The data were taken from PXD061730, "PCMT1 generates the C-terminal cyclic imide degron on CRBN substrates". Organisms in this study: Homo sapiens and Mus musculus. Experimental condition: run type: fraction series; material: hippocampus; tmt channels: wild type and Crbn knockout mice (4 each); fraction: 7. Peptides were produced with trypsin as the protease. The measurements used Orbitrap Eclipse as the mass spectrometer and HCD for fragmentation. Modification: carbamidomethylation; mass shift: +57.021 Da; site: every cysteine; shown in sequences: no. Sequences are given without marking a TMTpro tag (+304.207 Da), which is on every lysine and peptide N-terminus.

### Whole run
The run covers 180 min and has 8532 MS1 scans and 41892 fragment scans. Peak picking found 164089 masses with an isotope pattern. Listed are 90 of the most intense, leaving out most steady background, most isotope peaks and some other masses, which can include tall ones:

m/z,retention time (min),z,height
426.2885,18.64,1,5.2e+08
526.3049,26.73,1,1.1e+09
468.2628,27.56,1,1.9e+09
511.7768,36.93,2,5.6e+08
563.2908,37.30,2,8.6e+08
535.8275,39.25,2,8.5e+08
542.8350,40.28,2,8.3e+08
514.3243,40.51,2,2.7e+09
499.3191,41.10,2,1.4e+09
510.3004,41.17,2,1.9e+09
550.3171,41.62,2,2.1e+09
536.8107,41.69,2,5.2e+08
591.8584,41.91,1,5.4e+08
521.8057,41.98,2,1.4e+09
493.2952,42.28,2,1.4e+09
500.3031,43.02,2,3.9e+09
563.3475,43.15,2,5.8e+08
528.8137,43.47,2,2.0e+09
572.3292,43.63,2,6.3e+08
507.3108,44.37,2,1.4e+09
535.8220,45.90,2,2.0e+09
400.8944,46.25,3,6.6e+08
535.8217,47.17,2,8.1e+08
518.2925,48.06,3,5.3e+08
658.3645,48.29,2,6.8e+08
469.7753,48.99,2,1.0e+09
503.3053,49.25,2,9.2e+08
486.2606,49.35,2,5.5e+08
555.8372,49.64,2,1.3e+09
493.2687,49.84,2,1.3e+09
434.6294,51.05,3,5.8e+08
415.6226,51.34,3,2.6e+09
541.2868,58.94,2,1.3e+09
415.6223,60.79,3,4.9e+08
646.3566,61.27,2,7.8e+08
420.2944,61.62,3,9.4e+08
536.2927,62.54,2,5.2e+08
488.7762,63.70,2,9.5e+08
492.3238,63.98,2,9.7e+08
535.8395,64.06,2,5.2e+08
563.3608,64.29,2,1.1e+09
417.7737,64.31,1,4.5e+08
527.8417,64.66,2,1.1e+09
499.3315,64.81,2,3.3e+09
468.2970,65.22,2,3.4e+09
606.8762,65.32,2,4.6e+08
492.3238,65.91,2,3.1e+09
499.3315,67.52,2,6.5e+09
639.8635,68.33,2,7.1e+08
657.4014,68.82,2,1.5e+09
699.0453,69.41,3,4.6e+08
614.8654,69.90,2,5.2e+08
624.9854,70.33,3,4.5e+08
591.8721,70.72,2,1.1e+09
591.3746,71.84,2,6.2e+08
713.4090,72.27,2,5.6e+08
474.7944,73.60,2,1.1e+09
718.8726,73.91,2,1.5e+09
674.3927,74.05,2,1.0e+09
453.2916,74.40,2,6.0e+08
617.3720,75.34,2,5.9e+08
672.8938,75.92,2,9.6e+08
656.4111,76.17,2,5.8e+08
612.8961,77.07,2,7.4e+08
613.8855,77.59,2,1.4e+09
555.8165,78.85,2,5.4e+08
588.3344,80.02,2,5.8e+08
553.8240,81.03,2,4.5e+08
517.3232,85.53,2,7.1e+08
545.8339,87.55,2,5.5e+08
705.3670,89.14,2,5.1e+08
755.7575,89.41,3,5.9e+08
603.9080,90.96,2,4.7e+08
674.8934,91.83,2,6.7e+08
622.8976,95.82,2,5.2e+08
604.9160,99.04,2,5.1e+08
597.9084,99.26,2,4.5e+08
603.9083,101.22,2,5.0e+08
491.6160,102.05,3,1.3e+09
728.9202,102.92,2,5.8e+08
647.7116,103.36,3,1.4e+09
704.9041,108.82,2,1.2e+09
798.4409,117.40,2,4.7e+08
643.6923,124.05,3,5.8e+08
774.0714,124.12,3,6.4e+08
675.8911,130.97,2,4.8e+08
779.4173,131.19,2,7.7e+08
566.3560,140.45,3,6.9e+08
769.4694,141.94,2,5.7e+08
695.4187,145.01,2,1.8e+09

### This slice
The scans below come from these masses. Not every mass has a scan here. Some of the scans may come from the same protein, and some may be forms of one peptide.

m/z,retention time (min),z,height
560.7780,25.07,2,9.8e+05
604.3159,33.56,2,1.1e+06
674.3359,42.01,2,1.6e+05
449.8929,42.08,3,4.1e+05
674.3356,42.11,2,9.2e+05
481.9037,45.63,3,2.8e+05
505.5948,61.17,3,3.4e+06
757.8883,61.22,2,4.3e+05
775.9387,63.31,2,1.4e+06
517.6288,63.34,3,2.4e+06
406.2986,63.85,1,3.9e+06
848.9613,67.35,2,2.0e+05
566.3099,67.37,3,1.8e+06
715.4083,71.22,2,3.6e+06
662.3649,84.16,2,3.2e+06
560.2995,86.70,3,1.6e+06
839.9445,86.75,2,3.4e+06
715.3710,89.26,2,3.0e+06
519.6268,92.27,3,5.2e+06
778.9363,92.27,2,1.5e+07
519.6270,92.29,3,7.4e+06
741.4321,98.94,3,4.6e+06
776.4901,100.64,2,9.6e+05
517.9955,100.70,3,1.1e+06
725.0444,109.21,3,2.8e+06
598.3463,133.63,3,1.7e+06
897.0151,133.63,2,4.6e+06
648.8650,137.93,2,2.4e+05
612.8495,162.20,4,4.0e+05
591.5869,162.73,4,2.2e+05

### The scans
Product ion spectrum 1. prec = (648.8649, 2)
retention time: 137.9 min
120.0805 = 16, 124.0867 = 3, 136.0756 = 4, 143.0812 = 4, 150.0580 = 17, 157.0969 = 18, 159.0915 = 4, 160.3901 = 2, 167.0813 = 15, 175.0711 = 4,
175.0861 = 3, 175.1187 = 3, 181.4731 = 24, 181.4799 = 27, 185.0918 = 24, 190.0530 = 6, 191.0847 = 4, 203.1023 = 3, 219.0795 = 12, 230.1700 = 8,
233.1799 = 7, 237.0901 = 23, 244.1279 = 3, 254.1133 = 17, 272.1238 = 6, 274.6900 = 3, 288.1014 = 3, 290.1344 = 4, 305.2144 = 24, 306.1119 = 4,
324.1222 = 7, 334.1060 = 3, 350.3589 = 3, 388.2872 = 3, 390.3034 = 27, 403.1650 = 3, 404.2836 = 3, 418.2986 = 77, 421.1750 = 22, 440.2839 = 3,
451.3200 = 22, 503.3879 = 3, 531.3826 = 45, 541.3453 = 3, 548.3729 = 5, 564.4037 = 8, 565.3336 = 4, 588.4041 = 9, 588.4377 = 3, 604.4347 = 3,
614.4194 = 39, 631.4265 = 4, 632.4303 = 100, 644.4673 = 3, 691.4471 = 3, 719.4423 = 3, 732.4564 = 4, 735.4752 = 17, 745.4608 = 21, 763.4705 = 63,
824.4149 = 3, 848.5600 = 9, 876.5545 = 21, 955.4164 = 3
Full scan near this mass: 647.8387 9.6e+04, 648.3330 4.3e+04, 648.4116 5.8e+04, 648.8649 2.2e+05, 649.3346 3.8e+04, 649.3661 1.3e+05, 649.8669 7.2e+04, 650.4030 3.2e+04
Peak labels: 150.0580 is y_1, 237.0901 is y_2, 324.1222 is y_3, 421.1750 is y_4, 418.2986 is b_1, 531.3826 is b_2, 632.4303 is b_3, 763.4705 is b_4, 876.5545 is b_5, 219.0795 is y_2-H2O, 306.1119 is y_3-H2O, 403.1650 is y_4-H2O, 614.4194 is b_3-H2O, 745.4608 is b_4-H2O, 390.3034 is a_1, 503.3879 is a_2, 604.4347 is a_3, 735.4752 is a_4, 848.5600 is a_5, 157.0969 is int(PS-CO), 167.0813 is int(PS-H2O), 175.0711 is int(SS), 185.0918 is int(PS), 254.1133 is int(PSS-H2O), 272.1238 is int(PSS), 305.2144 is intact tag
Sequences that fit:
1. IITMLPSSM, probability 0.99
From: 3-hydroxyisobutyrate dehydrogenase, mitochondrial (Hibadh, Q99L13)

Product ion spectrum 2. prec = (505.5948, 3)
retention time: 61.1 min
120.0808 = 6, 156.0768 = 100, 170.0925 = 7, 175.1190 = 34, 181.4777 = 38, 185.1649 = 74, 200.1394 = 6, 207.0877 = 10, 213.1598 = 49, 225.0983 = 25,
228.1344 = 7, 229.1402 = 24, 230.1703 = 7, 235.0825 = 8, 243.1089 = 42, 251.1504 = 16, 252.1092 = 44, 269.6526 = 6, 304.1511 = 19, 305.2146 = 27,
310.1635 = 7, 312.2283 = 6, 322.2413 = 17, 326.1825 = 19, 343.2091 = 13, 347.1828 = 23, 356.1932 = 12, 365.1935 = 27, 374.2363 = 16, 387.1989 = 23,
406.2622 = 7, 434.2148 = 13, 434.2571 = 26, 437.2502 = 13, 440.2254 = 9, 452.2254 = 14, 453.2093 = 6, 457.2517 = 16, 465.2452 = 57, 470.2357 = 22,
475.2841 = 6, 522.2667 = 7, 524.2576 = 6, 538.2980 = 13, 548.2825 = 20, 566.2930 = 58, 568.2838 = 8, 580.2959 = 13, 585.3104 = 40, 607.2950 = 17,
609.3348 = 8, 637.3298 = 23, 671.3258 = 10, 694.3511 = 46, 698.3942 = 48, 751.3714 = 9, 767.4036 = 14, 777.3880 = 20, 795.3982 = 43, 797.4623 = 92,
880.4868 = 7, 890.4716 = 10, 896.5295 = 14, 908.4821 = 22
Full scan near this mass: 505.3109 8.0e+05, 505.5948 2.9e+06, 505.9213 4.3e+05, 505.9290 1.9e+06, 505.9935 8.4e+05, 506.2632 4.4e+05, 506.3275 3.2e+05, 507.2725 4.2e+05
Peak labels: 156.0768 is y_1, 243.1089 is y_2, 356.1932 is y_3, 470.2357 is y_4, 607.2950 is y_5, 304.1511 is y_5²⁺, 465.2452 is b_1, 566.2930 is b_2, 637.3298 is b_3, 694.3511 is b_4, 795.3982 is b_5, 908.4821 is b_6, 580.2959 is b_8²⁺, 225.0983 is y_2-H2O, 452.2254 is y_4-H2O, 453.2093 is y_4-NH3, 548.2825 is b_2-H2O, 777.3880 is b_5-H2O, 890.4716 is b_6-H2O, 437.2502 is a_1, 538.2980 is a_2, 609.3348 is a_3, 767.4036 is a_5, 880.4868 is a_6, 200.1394 is int(NL-CO), 228.1344 is int(NL), 251.1504 is int(LH), 252.1092 is int(HN), 365.1935 is int(LHN), 305.2146 is intact tag
Sequences that fit:
1. CTAGTLHNLSH, probability 0.99
From: Catenin beta-1 (Ctnnb1, Q02248)

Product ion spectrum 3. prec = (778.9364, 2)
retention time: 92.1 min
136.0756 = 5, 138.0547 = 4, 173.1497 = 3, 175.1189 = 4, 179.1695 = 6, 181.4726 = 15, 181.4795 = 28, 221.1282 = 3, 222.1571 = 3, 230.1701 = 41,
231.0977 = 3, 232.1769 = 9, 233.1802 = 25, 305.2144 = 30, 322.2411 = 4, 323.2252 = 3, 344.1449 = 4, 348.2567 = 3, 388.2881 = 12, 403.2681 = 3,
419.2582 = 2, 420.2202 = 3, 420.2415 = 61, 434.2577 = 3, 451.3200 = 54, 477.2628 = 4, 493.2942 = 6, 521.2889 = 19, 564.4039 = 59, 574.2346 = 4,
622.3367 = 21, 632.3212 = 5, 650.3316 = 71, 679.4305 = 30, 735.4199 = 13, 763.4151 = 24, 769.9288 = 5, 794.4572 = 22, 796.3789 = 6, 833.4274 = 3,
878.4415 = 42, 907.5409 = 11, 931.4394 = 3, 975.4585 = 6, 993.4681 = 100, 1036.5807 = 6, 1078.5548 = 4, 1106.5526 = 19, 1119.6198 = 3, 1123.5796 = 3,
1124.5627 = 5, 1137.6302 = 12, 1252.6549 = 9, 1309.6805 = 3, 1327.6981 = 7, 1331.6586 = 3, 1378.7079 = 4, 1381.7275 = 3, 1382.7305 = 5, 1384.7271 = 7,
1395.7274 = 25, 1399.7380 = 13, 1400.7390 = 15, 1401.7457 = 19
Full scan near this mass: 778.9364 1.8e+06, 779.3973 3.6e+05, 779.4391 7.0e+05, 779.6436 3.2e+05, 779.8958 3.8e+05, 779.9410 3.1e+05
Peak labels: 451.3200 is y_1, 564.4039 is y_2, 679.4305 is y_3, 794.4572 is y_4, 907.5409 is y_5, 1036.5807 is y_6, 1137.6302 is y_7, 420.2415 is b_1, 521.2889 is b_2, 650.3316 is b_3, 763.4151 is b_4, 878.4415 is b_5, 993.4681 is b_6, 1106.5526 is b_7, 1119.6198 is y_7-H2O, 632.3212 is b_3-H2O, 975.4585 is b_6-H2O, 493.2942 is a_2, 622.3367 is a_3, 735.4199 is a_4, 1078.5548 is a_7, 769.9288 is precursor-H2O²⁺, 231.0977 is int(TE), 344.1449 is int(IDD), 305.2144 is intact tag
Sequences that fit:
1. DTEIDDLK, probability 0.99
From: Syntaphilin (Snph, Q80U23)

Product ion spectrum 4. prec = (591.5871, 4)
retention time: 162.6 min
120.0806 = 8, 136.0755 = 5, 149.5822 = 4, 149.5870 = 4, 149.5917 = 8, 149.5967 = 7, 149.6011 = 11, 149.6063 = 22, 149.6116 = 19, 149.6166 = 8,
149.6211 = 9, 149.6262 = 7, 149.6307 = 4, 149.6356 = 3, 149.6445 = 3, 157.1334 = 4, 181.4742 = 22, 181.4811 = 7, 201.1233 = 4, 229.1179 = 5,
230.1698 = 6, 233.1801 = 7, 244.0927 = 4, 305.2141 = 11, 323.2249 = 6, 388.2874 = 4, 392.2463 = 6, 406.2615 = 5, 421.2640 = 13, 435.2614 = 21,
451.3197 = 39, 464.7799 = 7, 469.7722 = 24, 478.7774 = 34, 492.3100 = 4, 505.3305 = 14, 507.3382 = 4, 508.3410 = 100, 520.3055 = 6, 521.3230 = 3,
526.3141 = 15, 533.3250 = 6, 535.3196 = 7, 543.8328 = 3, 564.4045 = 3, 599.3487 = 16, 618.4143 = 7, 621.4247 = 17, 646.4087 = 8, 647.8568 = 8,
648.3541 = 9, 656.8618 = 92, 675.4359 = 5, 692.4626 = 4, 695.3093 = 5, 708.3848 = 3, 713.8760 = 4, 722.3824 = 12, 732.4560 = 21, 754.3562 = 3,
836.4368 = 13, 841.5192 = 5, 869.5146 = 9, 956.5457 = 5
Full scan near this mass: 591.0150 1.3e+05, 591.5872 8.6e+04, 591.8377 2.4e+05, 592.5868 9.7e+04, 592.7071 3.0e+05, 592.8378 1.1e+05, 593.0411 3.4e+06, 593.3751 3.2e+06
Peak labels: 451.3197 is y_1, 508.3410 is y_2, 621.4247 is y_3, 692.4626 is y_4, 526.3141 is y_7²⁺, 647.8568 is y_9²⁺, 406.2615 is b_1, 505.3305 is b_2, 618.4143 is b_3, 675.4359 is b_4, 732.4560 is b_5, 869.5146 is b_6, 435.2614 is b_6²⁺, 956.5457 is b_7, 478.7774 is b_7²⁺, 535.3196 is b_8²⁺, 599.3487 is b_9²⁺, 656.8618 is b_10²⁺, 722.3824 is b_11²⁺, 836.4368 is b_13²⁺, 469.7722 is b_7-H2O²⁺, 648.3541 is b_10-NH3²⁺, 713.8760 is b_11-NH3²⁺, 841.5192 is a_6, 201.1233 is int(SI), 229.1179 is int(LD), 244.0927 is int(QD), 305.2141 is intact tag
Sequences that fit:
1. TVLGGHSIQDMLDALGK, probability 0.99
From: ATP-binding cassette sub-family A member 7 (Abca7, Q91V24)

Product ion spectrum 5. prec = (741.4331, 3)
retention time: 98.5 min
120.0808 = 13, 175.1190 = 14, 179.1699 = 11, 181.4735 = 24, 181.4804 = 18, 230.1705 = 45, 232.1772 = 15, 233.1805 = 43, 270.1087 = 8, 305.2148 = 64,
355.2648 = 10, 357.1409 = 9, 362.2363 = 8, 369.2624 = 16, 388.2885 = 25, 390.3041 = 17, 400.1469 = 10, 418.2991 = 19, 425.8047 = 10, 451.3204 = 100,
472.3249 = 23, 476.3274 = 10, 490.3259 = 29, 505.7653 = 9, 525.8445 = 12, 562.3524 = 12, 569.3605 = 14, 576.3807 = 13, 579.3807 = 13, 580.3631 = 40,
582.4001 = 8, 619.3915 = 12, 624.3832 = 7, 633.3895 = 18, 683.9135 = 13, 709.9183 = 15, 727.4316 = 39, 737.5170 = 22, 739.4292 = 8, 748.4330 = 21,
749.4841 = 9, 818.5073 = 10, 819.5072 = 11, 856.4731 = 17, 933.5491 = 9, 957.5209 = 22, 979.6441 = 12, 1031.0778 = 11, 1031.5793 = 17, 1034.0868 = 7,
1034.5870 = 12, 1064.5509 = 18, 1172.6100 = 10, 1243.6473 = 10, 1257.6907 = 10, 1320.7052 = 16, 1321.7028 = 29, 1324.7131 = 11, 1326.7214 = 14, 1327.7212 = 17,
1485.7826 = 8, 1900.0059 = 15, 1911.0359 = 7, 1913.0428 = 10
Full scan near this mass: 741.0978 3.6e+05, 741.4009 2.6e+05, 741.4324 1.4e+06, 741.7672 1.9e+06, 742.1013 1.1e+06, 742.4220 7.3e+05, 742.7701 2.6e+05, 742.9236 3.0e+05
Peak labels: 451.3204 is y_1, 580.3631 is y_2, 727.4316 is y_3, 856.4731 is y_4, 957.5209 is y_5, 1172.6100 is y_7, 1243.6473 is y_8, 1485.7826 is y_10, 737.5170 is b_1, 369.2624 is b_1²⁺, 425.8047 is b_2²⁺, 979.6441 is b_3, 490.3259 is b_3²⁺, 525.8445 is b_4²⁺, 569.3605 is b_5²⁺, 633.3895 is b_6²⁺, 683.9135 is b_7²⁺, 748.4330 is b_8²⁺, 562.3524 is y_2-H2O, 624.3832 is b_6-H2O²⁺, 739.4292 is b_8-H2O²⁺, 120.0808 is imm(F), 305.2148 is intact tag
Sequences that fit:
1. KIEASQTEFEK, probability 0.99
From: Protein transport protein Sec31A (Sec31a, Q3UPL0)

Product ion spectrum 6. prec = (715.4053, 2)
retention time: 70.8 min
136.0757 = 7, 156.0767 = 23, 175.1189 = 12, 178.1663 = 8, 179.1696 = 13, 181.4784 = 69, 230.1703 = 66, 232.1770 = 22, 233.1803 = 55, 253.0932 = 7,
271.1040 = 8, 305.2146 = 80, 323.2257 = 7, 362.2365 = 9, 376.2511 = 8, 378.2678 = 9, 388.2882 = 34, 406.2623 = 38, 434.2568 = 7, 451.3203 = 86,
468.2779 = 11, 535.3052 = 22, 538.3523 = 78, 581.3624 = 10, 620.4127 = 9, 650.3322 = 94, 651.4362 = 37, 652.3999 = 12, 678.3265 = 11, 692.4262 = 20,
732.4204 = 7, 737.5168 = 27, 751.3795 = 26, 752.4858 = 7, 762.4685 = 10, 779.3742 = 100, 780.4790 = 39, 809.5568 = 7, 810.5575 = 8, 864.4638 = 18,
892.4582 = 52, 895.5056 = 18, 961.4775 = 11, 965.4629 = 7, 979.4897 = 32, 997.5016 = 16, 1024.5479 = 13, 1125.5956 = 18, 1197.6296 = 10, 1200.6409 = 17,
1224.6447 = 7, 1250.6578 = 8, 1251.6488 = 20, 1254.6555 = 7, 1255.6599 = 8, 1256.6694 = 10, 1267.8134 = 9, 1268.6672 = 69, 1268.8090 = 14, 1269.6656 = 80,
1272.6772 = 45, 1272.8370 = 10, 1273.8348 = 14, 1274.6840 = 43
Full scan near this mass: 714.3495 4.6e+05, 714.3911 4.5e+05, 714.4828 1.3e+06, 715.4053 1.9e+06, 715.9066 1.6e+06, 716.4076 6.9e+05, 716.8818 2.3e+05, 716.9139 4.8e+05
Peak labels: 451.3203 is y_1, 538.3523 is y_2, 651.4362 is y_3, 780.4790 is y_4, 895.5056 is y_5, 1024.5479 is y_6, 406.2623 is b_1, 535.3052 is b_2, 650.3322 is b_3, 779.3742 is b_4, 892.4582 is b_5, 979.4897 is b_6, 762.4685 is y_4-H2O, 961.4775 is b_6-H2O, 378.2678 is a_1, 751.3795 is a_4, 864.4638 is a_5, 305.2146 is intact tag
Sequences that fit:
1. TEDELSK, probability 0.85
2. TEDEISK, probability 0.15
Mass alone cannot separate the I and L versions.
From: Coiled-coil domain-containing protein 186 (Ccdc186, Q8C9S4) (or a close relative)

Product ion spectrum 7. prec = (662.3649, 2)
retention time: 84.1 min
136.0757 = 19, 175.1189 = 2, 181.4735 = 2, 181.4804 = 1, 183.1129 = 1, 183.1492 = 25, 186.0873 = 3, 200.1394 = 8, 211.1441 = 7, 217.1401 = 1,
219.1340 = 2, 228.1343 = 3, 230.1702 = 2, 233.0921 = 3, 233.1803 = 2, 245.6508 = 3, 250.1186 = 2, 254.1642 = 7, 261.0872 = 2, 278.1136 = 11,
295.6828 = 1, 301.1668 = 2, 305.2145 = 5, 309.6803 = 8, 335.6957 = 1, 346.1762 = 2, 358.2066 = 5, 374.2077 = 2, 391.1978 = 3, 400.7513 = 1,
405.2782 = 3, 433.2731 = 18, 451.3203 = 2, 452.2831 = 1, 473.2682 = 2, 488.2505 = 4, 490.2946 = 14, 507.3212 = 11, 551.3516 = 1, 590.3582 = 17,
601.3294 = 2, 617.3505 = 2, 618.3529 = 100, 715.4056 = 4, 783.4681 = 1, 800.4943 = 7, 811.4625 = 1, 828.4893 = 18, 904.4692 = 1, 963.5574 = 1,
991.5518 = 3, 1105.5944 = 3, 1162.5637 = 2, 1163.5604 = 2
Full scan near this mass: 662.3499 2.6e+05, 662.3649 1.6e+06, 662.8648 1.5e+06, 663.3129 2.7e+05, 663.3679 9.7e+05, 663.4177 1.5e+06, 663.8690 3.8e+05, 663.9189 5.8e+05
Peak labels: 219.1340 is y_2, 433.2731 is b_1, 490.2946 is b_2, 618.3529 is b_3, 715.4056 is b_4, 828.4893 is b_5, 991.5518 is b_6, 1105.5944 is b_7, 473.2682 is b_2-NH3, 601.3294 is b_3-NH3, 811.4625 is b_5-NH3, 405.2782 is a_1, 590.3582 is a_3, 800.4943 is a_5, 963.5574 is a_6, 183.1492 is int(PI-CO), 186.0873 is int(GQ), 200.1394 is int(NI-CO), 211.1441 is int(PI), 228.1343 is int(NI), 250.1186 is int(YN-CO), 278.1136 is int(YN), 374.2077 is int(PIY), 391.1978 is int(IYN), 488.2505 is int(PIYN), 136.0757 is imm(Y), 305.2145 is intact tag
Sequences that fit:
1. QGQPIYNIS, probability 0.99
From: Syntaphilin (Snph, Q80U23)

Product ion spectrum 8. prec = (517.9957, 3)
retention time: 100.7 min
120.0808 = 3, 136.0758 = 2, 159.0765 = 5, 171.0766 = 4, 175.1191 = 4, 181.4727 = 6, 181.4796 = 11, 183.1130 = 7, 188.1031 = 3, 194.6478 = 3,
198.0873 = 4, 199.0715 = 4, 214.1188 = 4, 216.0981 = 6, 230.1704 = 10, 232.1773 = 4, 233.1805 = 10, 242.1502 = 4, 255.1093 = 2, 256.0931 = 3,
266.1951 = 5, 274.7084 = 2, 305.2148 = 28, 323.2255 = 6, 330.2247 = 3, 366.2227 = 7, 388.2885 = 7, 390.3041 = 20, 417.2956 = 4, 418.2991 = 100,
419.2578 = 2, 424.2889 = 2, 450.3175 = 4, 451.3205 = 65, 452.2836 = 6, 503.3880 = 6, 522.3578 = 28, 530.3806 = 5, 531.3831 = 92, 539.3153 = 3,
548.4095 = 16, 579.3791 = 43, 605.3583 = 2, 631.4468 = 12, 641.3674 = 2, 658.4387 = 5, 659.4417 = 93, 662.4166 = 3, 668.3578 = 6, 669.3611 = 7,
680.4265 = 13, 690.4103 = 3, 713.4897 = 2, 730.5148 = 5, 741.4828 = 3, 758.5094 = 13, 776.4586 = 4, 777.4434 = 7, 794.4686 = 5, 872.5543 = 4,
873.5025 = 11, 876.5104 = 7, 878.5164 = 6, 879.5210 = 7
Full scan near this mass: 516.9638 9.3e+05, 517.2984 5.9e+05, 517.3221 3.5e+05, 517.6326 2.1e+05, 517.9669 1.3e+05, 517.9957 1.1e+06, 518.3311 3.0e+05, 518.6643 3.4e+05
Peak labels: 451.3205 is y_1, 522.3578 is y_2, 579.3791 is y_3, 680.4265 is y_4, 794.4686 is y_5, 418.2991 is b_1, 531.3831 is b_2, 659.4417 is b_3, 758.5094 is b_4, 872.5543 is b_5, 662.4166 is y_4-H2O, 776.4586 is y_5-H2O, 777.4434 is y_5-NH3, 876.5104 is y_6-NH3, 741.4828 is b_4-NH3, 390.3041 is a_1, 503.3880 is a_2, 631.4468 is a_3, 730.5148 is a_4, 159.0765 is int(TG), 188.1031 is int(NT-CO), 198.0873 is int(NT-H2O), 214.1188 is int(VN), 216.0981 is int(NT), 242.1502 is int(LQ), 305.2148 is intact tag
Sequences that fit:
1. LLQVNTGAK, probability 0.99
From: Echinoderm microtubule-associated protein-like 5 (Eml5, Q8BQM8)

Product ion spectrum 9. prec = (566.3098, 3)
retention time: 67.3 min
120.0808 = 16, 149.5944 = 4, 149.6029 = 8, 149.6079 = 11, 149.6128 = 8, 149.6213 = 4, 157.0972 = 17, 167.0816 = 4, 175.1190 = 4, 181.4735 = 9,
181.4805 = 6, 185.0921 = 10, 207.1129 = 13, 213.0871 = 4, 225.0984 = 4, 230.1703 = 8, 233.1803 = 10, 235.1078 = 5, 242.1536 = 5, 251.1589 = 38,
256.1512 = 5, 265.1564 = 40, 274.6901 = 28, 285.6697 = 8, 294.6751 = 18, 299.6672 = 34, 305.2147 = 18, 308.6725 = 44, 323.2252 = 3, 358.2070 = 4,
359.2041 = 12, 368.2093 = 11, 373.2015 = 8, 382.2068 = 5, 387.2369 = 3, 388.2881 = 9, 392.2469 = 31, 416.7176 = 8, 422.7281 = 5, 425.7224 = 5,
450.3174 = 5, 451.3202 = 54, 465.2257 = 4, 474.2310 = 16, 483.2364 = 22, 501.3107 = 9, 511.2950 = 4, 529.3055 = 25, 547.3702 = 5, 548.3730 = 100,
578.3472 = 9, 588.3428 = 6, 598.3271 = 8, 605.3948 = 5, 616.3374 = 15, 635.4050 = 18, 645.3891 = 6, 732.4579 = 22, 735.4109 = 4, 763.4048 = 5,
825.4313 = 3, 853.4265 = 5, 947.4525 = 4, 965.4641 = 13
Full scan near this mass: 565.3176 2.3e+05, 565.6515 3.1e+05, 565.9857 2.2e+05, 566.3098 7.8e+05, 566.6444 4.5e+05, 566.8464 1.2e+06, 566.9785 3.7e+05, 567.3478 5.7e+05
Peak labels: 451.3202 is y_1, 548.3730 is y_2, 274.6901 is y_2²⁺, 635.4050 is y_3, 732.4579 is y_4, 392.2469 is b_1, 529.3055 is b_2, 265.1564 is b_2²⁺, 616.3374 is b_3, 308.6725 is b_3²⁺, 763.4048 is b_4, 382.2068 is b_4²⁺, 425.7224 is b_5²⁺, 965.4641 is b_6, 483.2364 is b_6²⁺, 511.2950 is b_2-H2O, 256.1512 is b_2-H2O²⁺, 598.3271 is b_3-H2O, 299.6672 is b_3-H2O²⁺, 373.2015 is b_4-H2O²⁺, 416.7176 is b_5-H2O²⁺, 947.4525 is b_6-H2O, 474.2310 is b_6-H2O²⁺, 501.3107 is a_2, 588.3428 is a_3, 735.4109 is a_4, 157.0972 is int(PS-CO), 167.0816 is int(PS-H2O), 185.0921 is int(PS), 207.1129 is int(SF-CO), 213.0871 is int(DP), 225.0984 is int(HS), 235.1078 is int(SF), 120.0808 is imm(F), 305.2147 is intact tag
Sequences that fit:
1. SHSFSDPSPK, probability 0.99
From: Mitogen-activated protein kinase kinase kinase kinase 4 (Map4k4, P97820)

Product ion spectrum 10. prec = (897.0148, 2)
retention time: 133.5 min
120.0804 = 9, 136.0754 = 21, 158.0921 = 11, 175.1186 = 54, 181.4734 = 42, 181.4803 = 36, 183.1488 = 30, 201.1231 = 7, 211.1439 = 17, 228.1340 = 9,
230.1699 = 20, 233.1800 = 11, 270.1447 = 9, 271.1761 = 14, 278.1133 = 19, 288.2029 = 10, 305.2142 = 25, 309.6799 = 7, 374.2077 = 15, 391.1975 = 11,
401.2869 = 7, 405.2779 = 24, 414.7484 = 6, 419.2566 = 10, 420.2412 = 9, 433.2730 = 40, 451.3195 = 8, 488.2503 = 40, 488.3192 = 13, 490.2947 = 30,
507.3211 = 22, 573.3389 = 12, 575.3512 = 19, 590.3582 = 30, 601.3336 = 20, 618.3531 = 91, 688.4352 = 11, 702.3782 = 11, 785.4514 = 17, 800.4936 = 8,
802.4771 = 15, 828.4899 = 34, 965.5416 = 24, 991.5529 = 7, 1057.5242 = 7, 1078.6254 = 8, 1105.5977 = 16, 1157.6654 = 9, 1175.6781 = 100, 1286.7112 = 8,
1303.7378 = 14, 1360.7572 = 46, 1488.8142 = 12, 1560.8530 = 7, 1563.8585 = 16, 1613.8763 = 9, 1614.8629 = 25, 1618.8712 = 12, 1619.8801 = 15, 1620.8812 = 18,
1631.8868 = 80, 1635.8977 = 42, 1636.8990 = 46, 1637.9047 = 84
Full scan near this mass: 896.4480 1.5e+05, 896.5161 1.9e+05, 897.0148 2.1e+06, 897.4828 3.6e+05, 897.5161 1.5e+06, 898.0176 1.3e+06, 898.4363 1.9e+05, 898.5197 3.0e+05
Compared with scan 7, this peptide measures about 469.30 Da heavier. The peaks in common include scan 7's b_1, b_2, b_3, b_5, b_6 and b_7. Moved by the same mass: scan 7's y_2 to 688.4352 (y_6 here).
Peak labels: 175.1186 is y_1, 288.2029 is y_2, 401.2869 is y_3, 488.3192 is y_4, 575.3512 is y_5, 688.4352 is y_6, 802.4771 is y_7, 965.5416 is y_8, 1078.6254 is y_9, 1175.6781 is y_10, 1303.7378 is y_11, 1360.7572 is y_12, 433.2730 is b_1, 490.2947 is b_2, 618.3531 is b_3, 828.4899 is b_5, 991.5529 is b_6, 1105.5977 is b_7, 158.0921 is y_1-NH3, 271.1761 is y_2-NH3, 785.4514 is y_7-NH3, 1157.6654 is y_10-H2O, 1286.7112 is y_11-NH3, 1488.8142 is b_11-NH3, 405.2779 is a_1, 590.3582 is a_3, 800.4936 is a_5, 183.1488 is int(PI-CO), 201.1231 is int(IS), 211.1439 is int(PI), 228.1340 is int(NI), 278.1133 is int(YN), 374.2077 is int(PIY), 391.1975 is int(IYN), 488.2503 is int(PIYN), 601.3336 is int(PIYNI), 136.0754 is imm(Y), 305.2142 is intact tag
Sequences that fit:
1. QGQPIYNISSLLR, probability 0.99
From: Syntaphilin (Snph, Q80U23)

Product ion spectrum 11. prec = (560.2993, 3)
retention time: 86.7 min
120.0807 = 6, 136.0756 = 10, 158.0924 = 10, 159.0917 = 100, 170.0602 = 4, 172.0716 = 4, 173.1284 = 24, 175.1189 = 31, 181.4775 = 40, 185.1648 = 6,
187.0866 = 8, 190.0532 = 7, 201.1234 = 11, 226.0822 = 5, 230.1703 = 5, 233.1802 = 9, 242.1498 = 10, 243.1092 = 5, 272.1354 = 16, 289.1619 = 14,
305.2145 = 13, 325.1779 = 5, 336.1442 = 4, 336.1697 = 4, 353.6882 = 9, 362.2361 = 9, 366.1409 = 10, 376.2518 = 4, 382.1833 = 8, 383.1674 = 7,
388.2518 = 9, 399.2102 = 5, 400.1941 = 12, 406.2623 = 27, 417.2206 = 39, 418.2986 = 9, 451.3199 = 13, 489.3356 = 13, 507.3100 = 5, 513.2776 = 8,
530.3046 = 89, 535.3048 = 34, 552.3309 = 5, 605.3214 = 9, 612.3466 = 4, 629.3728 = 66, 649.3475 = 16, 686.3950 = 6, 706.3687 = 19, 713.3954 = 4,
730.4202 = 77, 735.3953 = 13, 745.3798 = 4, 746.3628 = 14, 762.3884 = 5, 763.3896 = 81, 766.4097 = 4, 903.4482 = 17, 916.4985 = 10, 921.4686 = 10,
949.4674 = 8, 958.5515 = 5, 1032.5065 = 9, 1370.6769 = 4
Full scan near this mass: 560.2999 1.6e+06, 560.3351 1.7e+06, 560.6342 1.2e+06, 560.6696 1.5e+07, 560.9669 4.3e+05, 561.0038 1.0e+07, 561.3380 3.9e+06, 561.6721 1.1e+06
Peak labels: 175.1189 is y_1, 289.1619 is y_2, 417.2206 is y_3, 530.3046 is y_4, 629.3728 is y_5, 730.4202 is y_6, 916.4985 is y_7, 406.2623 is b_1, 535.3048 is b_2, 649.3475 is b_3, 706.3687 is b_4, 763.3896 is b_5, 949.4674 is b_6, 158.0924 is y_1-NH3, 272.1354 is y_2-NH3, 399.2102 is y_3-H2O, 400.1941 is y_3-NH3, 513.2776 is y_4-NH3, 612.3466 is y_5-NH3, 713.3954 is y_6-NH3, 745.3798 is b_5-H2O, 746.3628 is b_5-NH3, 1032.5065 is b_7-H2O, 507.3100 is a_2, 735.3953 is a_5, 921.4686 is a_6, 172.0716 is int(NG), 173.1284 is int(TV-CO), 201.1234 is int(TV), 242.1498 is int(IQ), 243.1092 is int(QN), 159.0917 is imm(W), 305.2145 is intact tag
Sequences that fit:
1. TENGGWTVIQNR, probability 0.99
From: Fibrinogen beta chain (Fgb, Q8K0E8)

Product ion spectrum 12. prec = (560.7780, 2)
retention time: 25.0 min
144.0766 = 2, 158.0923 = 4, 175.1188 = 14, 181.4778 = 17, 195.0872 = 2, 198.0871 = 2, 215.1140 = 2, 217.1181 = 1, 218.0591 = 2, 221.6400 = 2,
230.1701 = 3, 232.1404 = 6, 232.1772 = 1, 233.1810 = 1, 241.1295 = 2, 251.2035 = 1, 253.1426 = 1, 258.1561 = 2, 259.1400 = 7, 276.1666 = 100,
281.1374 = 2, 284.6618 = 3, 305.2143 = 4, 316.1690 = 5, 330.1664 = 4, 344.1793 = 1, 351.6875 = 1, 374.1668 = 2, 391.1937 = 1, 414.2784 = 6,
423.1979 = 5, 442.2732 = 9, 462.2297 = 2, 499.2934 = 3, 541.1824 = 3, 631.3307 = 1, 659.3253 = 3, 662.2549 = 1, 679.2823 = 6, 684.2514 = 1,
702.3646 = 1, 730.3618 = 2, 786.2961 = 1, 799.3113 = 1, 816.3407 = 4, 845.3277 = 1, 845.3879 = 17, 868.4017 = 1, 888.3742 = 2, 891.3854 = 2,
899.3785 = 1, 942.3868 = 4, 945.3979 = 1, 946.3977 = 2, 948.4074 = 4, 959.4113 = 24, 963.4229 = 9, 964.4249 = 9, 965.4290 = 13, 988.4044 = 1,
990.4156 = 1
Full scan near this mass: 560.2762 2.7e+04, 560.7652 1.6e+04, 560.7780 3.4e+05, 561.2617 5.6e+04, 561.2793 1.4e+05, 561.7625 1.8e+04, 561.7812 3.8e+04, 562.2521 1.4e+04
Peak labels: 175.1188 is y_1, 276.1666 is y_2, 391.1937 is y_3, 462.2297 is y_4, 679.2823 is y_6, 442.2732 is b_1, 499.2934 is b_2, 659.3253 is b_3, 730.3618 is b_4, 845.3879 is b_5, 423.1979 is b_5²⁺, 158.0923 is y_1-NH3, 258.1561 is y_2-H2O, 259.1400 is y_2-NH3, 374.1668 is y_3-NH3, 662.2549 is y_6-NH3, 414.2784 is a_1, 631.3307 is a_3, 702.3646 is a_4, 218.0591 is int(GC), 305.2143 is intact tag
Sequences that fit:
1. HGCADTR, probability 0.99
From: VPS35 endosomal protein-sorting factor-like (Vps35l, Q8BWQ6)

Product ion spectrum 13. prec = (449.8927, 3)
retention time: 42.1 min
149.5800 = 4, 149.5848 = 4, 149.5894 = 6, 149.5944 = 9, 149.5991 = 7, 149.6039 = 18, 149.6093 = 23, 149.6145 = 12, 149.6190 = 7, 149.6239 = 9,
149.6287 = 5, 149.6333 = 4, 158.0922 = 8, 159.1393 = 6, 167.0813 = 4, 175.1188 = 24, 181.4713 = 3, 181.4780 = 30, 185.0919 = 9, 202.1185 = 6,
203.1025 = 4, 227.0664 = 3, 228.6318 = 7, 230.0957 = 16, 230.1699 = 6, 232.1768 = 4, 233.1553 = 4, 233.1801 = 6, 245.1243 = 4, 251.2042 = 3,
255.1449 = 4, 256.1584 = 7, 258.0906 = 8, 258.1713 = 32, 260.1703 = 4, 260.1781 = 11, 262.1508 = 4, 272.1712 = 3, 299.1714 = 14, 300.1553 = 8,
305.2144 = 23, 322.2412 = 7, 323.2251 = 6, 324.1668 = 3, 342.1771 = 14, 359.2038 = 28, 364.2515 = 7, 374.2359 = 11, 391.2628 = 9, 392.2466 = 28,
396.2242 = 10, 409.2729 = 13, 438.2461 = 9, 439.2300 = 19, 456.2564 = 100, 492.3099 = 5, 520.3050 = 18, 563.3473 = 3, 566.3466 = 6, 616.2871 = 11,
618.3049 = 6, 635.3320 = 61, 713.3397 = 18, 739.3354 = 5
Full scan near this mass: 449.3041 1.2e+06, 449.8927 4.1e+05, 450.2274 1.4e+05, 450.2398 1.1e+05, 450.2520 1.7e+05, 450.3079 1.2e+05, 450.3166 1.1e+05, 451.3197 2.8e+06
Peak labels: 175.1188 is y_1, 262.1508 is y_2, 359.2038 is y_3, 456.2564 is y_4, 228.6318 is y_4²⁺, 616.2871 is y_5, 713.3397 is y_6, 392.2466 is b_1, 520.3050 is b_2, 635.3320 is b_3, 158.0922 is y_1-NH3, 245.1243 is y_2-NH3, 342.1771 is y_3-NH3, 438.2461 is y_4-H2O, 439.2300 is y_4-NH3, 618.3049 is b_3-NH3, 364.2515 is a_1, 492.3099 is a_2, 167.0813 is int(PS-H2O), 185.0919 is int(PS), 230.0957 is int(PC-CO), 258.0906 is int(PC), 305.2144 is intact tag
Sequences that fit:
1. SQDPCPPSR, probability 0.99
From: Mitogen-activated protein kinase kinase kinase kinase 4 (Map4k4, P97820)

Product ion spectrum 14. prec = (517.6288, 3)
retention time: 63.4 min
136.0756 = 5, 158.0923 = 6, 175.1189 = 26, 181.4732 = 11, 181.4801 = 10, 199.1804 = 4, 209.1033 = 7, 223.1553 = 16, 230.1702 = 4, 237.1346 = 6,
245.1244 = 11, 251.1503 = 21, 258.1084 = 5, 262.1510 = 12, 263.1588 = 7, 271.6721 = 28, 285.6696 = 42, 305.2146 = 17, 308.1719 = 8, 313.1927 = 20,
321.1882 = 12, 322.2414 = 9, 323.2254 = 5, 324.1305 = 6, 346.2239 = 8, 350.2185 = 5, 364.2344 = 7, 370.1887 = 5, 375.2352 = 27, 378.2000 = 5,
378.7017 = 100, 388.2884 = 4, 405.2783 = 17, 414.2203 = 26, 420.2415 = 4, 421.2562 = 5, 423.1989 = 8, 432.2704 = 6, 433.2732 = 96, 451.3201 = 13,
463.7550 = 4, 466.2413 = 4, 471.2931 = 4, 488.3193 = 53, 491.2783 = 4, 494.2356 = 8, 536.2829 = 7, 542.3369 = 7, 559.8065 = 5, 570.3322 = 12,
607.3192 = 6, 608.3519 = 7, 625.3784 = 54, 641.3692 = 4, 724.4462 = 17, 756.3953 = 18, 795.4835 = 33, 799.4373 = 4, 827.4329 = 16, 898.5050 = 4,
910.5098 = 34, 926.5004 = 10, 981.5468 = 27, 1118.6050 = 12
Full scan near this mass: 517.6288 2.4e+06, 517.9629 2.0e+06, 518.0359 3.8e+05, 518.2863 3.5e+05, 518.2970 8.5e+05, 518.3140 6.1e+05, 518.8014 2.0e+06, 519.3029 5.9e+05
Peak labels: 175.1189 is y_1, 262.1510 is y_2, 375.2352 is y_3, 488.3193 is y_4, 625.3784 is y_5, 313.1927 is y_5²⁺, 724.4462 is y_6, 795.4835 is y_7, 910.5098 is y_8, 981.5468 is y_9, 491.2783 is y_9²⁺, 1118.6050 is y_10, 559.8065 is y_10²⁺, 433.2732 is b_1, 570.3322 is b_2, 285.6696 is b_2²⁺, 641.3692 is b_3, 321.1882 is b_3²⁺, 756.3953 is b_4, 378.7017 is b_4²⁺, 827.4329 is b_5, 414.2203 is b_5²⁺, 926.5004 is b_6, 463.7550 is b_6²⁺, 158.0923 is y_1-NH3, 245.1244 is y_2-NH3, 471.2931 is y_4-NH3, 608.3519 is y_5-NH3, 370.1887 is b_4-NH3²⁺, 405.2783 is a_1, 542.3369 is a_2, 799.4373 is a_5, 898.5050 is a_6, 209.1033 is int(HA), 223.1553 is int(HL-CO), 237.1346 is int(VH), 251.1503 is int(HL), 258.1084 is int(ADA), 308.1719 is int(AVH), 324.1305 is int(HAD), 350.2185 is int(VHL), 364.2344 is int(HLI), 421.2562 is int(AVHL), 423.1989 is int(DAVH), 305.2146 is intact tag
Sequences that fit:
1. QHADAVHLISR, probability 0.99
From: Disintegrin and metalloproteinase domain-containing protein 23 (Adam23, Q9R1V7)

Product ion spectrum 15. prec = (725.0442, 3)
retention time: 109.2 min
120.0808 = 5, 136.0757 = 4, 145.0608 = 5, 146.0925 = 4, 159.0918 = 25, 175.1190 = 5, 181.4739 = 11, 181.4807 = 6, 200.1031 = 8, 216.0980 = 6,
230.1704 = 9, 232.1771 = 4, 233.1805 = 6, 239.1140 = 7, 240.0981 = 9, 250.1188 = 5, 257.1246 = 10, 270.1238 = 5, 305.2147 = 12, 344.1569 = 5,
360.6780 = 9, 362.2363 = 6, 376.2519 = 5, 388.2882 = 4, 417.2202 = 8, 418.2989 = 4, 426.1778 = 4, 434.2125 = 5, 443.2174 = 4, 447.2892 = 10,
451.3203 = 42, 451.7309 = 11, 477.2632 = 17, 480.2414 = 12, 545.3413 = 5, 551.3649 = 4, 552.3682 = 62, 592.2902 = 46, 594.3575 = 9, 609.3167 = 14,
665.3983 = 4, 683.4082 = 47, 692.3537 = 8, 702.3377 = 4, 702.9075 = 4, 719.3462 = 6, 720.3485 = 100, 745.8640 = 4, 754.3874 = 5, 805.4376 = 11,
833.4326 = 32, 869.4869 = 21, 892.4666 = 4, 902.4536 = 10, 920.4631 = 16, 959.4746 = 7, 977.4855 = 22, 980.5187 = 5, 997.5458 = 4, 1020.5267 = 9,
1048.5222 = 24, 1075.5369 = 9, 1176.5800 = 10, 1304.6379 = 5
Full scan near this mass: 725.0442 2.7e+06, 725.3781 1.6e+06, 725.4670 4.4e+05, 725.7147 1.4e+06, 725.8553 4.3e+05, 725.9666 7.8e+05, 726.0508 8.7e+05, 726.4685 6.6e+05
Peak labels: 451.3203 is y_1, 552.3682 is y_2, 683.4082 is y_3, 869.4869 is y_4, 997.5458 is y_5, 362.2363 is b_1, 477.2632 is b_2, 592.2902 is b_3, 720.3485 is b_4, 833.4326 is b_5, 920.4631 is b_6, 977.4855 is b_7, 1048.5222 is b_8, 1176.5800 is b_9, 1304.6379 is b_10, 665.3983 is y_3-H2O, 980.5187 is y_5-NH3, 702.3377 is b_4-H2O, 902.4536 is b_6-H2O, 959.4746 is b_7-H2O, 692.3537 is a_4, 805.4376 is a_5, 892.4666 is a_6, 1020.5267 is a_8, 145.0608 is int(SG), 200.1031 is int(AQ), 216.0980 is int(SGA), 257.1246 is int(QQ), 344.1569 is int(SGAQ), 159.0918 is imm(W), 305.2147 is intact tag
Sequences that fit:
1. GDDQLSGAQQWMTK, probability 0.99
From: Proline-rich protein PRCC (PRCC, Q92733, Homo sapiens)

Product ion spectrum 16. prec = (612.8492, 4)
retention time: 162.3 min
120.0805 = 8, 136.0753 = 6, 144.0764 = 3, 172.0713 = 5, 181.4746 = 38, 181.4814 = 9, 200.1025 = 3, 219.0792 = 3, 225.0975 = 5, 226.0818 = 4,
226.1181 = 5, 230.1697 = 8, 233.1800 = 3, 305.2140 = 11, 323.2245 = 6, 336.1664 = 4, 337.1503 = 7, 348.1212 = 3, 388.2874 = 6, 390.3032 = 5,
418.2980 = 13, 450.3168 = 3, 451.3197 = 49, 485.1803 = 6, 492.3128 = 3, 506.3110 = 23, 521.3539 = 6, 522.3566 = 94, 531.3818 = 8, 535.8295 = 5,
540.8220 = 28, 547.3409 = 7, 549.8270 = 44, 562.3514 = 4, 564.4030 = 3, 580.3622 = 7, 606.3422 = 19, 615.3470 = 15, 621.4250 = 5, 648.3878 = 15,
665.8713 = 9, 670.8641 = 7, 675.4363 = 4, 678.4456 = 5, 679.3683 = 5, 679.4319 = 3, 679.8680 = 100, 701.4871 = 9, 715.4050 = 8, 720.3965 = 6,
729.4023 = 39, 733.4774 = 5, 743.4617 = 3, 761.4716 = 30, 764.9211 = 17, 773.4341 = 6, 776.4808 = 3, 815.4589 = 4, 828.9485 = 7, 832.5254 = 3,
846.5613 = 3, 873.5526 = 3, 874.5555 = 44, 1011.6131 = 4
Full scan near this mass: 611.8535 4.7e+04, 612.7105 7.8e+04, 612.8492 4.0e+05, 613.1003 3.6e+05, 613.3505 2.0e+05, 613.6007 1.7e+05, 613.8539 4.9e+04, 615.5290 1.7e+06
Peak labels: 451.3197 is y_1, 522.3566 is y_2, 621.4250 is y_3, 678.4456 is y_4, 418.2980 is b_1, 547.3409 is b_2, 648.3878 is b_3, 761.4716 is b_4, 874.5555 is b_5, 1011.6131 is b_6, 506.3110 is b_6²⁺, 549.8270 is b_7²⁺, 615.3470 is b_8²⁺, 679.8680 is b_9²⁺, 729.4023 is b_10²⁺, 764.9211 is b_11²⁺, 828.9485 is b_12²⁺, 743.4617 is b_4-H2O, 540.8220 is b_7-H2O²⁺, 606.3422 is b_8-H2O²⁺, 670.8641 is b_9-H2O²⁺, 720.3965 is b_10-H2O²⁺, 390.3032 is a_1, 733.4774 is a_4, 846.5613 is a_5, 144.0764 is int(NG-CO), 172.0713 is int(NG), 200.1025 is int(AQ), 219.0792 is int(SM), 225.0975 is int(HS), 348.1212 is int(SME), 485.1803 is int(HSME), 305.2140 is intact tag
Sequences that fit:
1. LETLLHSMEVAQNGVAK, probability 0.99
From: Syntaphilin (Snph, Q80U23)

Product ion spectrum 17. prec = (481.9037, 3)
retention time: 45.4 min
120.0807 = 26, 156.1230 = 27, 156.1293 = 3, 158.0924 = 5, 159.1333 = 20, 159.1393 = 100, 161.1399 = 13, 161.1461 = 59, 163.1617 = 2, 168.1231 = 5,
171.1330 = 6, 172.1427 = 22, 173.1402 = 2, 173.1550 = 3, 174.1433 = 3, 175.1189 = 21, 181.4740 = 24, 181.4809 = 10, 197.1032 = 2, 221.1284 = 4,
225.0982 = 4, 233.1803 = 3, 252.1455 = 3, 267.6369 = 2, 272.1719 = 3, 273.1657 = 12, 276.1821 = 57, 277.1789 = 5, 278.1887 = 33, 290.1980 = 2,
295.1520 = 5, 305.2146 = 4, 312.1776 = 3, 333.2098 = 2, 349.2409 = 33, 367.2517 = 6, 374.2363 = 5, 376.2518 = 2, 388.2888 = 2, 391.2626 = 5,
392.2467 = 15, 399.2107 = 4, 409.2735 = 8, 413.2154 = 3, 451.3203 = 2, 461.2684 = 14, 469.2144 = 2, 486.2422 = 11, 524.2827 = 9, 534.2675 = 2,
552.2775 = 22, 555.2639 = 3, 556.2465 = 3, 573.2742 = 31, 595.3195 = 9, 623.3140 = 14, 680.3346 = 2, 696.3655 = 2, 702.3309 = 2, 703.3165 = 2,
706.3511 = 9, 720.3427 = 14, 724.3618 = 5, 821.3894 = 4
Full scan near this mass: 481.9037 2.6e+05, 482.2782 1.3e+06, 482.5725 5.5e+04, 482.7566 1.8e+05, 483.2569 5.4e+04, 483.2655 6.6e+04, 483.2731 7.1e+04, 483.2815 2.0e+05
Peak labels: 175.1189 is y_1, 312.1776 is y_2, 399.2107 is y_3, 486.2422 is y_4, 573.2742 is y_5, 720.3427 is y_6, 821.3894 is y_7, 392.2467 is b_1, 552.2775 is b_2, 623.3140 is b_3, 724.3618 is b_4, 158.0924 is y_1-NH3, 295.1520 is y_2-NH3, 469.2144 is y_4-NH3, 555.2639 is y_5-H2O, 556.2465 is y_5-NH3, 702.3309 is y_6-H2O, 703.3165 is y_6-NH3, 534.2675 is b_2-H2O, 706.3511 is b_4-H2O, 524.2827 is a_2, 595.3195 is a_3, 696.3655 is a_4, 120.0807 is imm(F), 305.2146 is intact tag
Sequences that fit:
1. SCATFSSSHR, probability 0.99
From: Protein transport protein Sec31A (Sec31a, Q3UPL0)

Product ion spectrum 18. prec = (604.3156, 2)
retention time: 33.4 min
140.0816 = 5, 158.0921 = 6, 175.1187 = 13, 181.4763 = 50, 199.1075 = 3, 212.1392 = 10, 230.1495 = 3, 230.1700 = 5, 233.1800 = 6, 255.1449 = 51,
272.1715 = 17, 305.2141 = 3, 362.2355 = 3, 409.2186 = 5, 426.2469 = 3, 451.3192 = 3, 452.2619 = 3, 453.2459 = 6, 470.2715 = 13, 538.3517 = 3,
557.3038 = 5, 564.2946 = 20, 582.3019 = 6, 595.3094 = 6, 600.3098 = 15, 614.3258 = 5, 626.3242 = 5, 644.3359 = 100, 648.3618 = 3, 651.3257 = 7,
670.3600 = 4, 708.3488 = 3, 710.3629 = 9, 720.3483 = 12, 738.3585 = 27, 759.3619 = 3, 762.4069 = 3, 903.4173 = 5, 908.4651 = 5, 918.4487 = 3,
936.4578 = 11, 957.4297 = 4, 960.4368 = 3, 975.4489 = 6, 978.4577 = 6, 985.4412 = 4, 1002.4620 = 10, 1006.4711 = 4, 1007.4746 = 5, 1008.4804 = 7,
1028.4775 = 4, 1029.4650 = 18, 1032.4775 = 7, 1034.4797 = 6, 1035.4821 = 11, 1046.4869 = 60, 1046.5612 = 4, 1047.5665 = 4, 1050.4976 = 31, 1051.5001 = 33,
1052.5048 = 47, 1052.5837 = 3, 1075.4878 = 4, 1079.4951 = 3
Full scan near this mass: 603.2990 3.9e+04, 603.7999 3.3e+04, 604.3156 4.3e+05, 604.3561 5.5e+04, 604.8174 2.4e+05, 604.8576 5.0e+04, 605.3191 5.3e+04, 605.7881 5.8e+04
Peak labels: 175.1187 is y_1, 272.1715 is y_2, 470.2715 is y_4, 557.3038 is y_5, 644.3359 is y_6, 759.3619 is y_7, 362.2355 is b_1, 564.2946 is b_3, 651.3257 is b_4, 738.3585 is b_5, 936.4578 is b_7, 158.0921 is y_1-NH3, 255.1449 is y_2-NH3, 452.2619 is y_4-H2O, 453.2459 is y_4-NH3, 626.3242 is y_6-H2O, 720.3483 is b_5-H2O, 918.4487 is b_7-H2O, 710.3629 is a_5, 908.4651 is a_7, 595.3094 is precursor-H2O²⁺, 199.1075 is int(PT), 305.2141 is intact tag
Sequences that fit:
1. GSDSSPTPR, probability 0.99
From: Syntaphilin (Snph, Q80U23)

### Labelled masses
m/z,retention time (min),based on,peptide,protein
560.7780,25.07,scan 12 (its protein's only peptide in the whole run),HGCADTR,Vps35l (rests on one peptide)
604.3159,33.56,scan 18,GSDSSPTPR,Snph
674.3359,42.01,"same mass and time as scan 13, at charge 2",SQDPCPPSR,Map4k4
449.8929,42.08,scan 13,SQDPCPPSR,Map4k4
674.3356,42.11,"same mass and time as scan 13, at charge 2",SQDPCPPSR,Map4k4
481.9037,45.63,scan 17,SCATFSSSHR,Sec31a
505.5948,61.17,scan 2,CTAGTLHNLSH,Ctnnb1
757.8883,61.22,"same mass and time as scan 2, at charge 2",CTAGTLHNLSH,Ctnnb1
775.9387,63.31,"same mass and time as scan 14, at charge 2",QHADAVHLISR,Adam23
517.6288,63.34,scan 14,QHADAVHLISR,Adam23
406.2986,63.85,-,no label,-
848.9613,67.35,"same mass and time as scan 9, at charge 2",SHSFSDPSPK,Map4k4
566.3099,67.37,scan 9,SHSFSDPSPK,Map4k4
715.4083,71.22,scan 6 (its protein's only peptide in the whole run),TEDELSK,Ccdc186 (or a close relative) (rests on one peptide)
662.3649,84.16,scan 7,QGQPIYNIS,Snph
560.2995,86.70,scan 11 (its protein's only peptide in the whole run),TENGGWTVIQNR,Fgb (rests on one peptide)
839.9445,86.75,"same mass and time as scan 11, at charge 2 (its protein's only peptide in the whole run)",TENGGWTVIQNR,Fgb (rests on one peptide)
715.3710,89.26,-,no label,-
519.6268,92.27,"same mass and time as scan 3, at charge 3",DTEIDDLK,Snph
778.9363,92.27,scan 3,DTEIDDLK,Snph
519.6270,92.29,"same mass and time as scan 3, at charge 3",DTEIDDLK,Snph
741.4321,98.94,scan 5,KIEASQTEFEK,Sec31a
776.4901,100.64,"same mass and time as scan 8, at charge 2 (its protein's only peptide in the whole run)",LLQVNTGAK,Eml5 (rests on one peptide)
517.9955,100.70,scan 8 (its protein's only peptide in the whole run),LLQVNTGAK,Eml5 (rests on one peptide)
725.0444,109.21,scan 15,GDDQLSGAQQWMTK,PRCC
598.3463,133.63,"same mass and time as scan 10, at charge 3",QGQPIYNISSLLR,Snph
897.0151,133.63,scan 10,QGQPIYNISSLLR,Snph
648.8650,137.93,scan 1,IITMLPSSM,Hibadh
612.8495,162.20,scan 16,LETLLHSMEVAQNGVAK,Snph
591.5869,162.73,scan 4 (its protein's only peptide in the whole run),TVLGGHSIQDMLDALGK,Abca7 (rests on one peptide)

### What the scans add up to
- Scans 3, 7, 10, 16 and 18: 5 peptides of Syntaphilin (Snph, Q80U23). These scans cover residues 45-53, 104-111, 177-193 and 452-464 of its 495 residues.
- Scans 5 and 17: 2 peptides of Protein transport protein Sec31A (Sec31a, Q3UPL0). These scans cover residues 59-68 and 460-470 of its 1230 residues.
- Scans 9 and 13: 2 peptides of Mitogen-activated protein kinase kinase kinase kinase 4 (Map4k4, P97820). These scans cover residues 554-563 and 571-579 of its 1233 residues.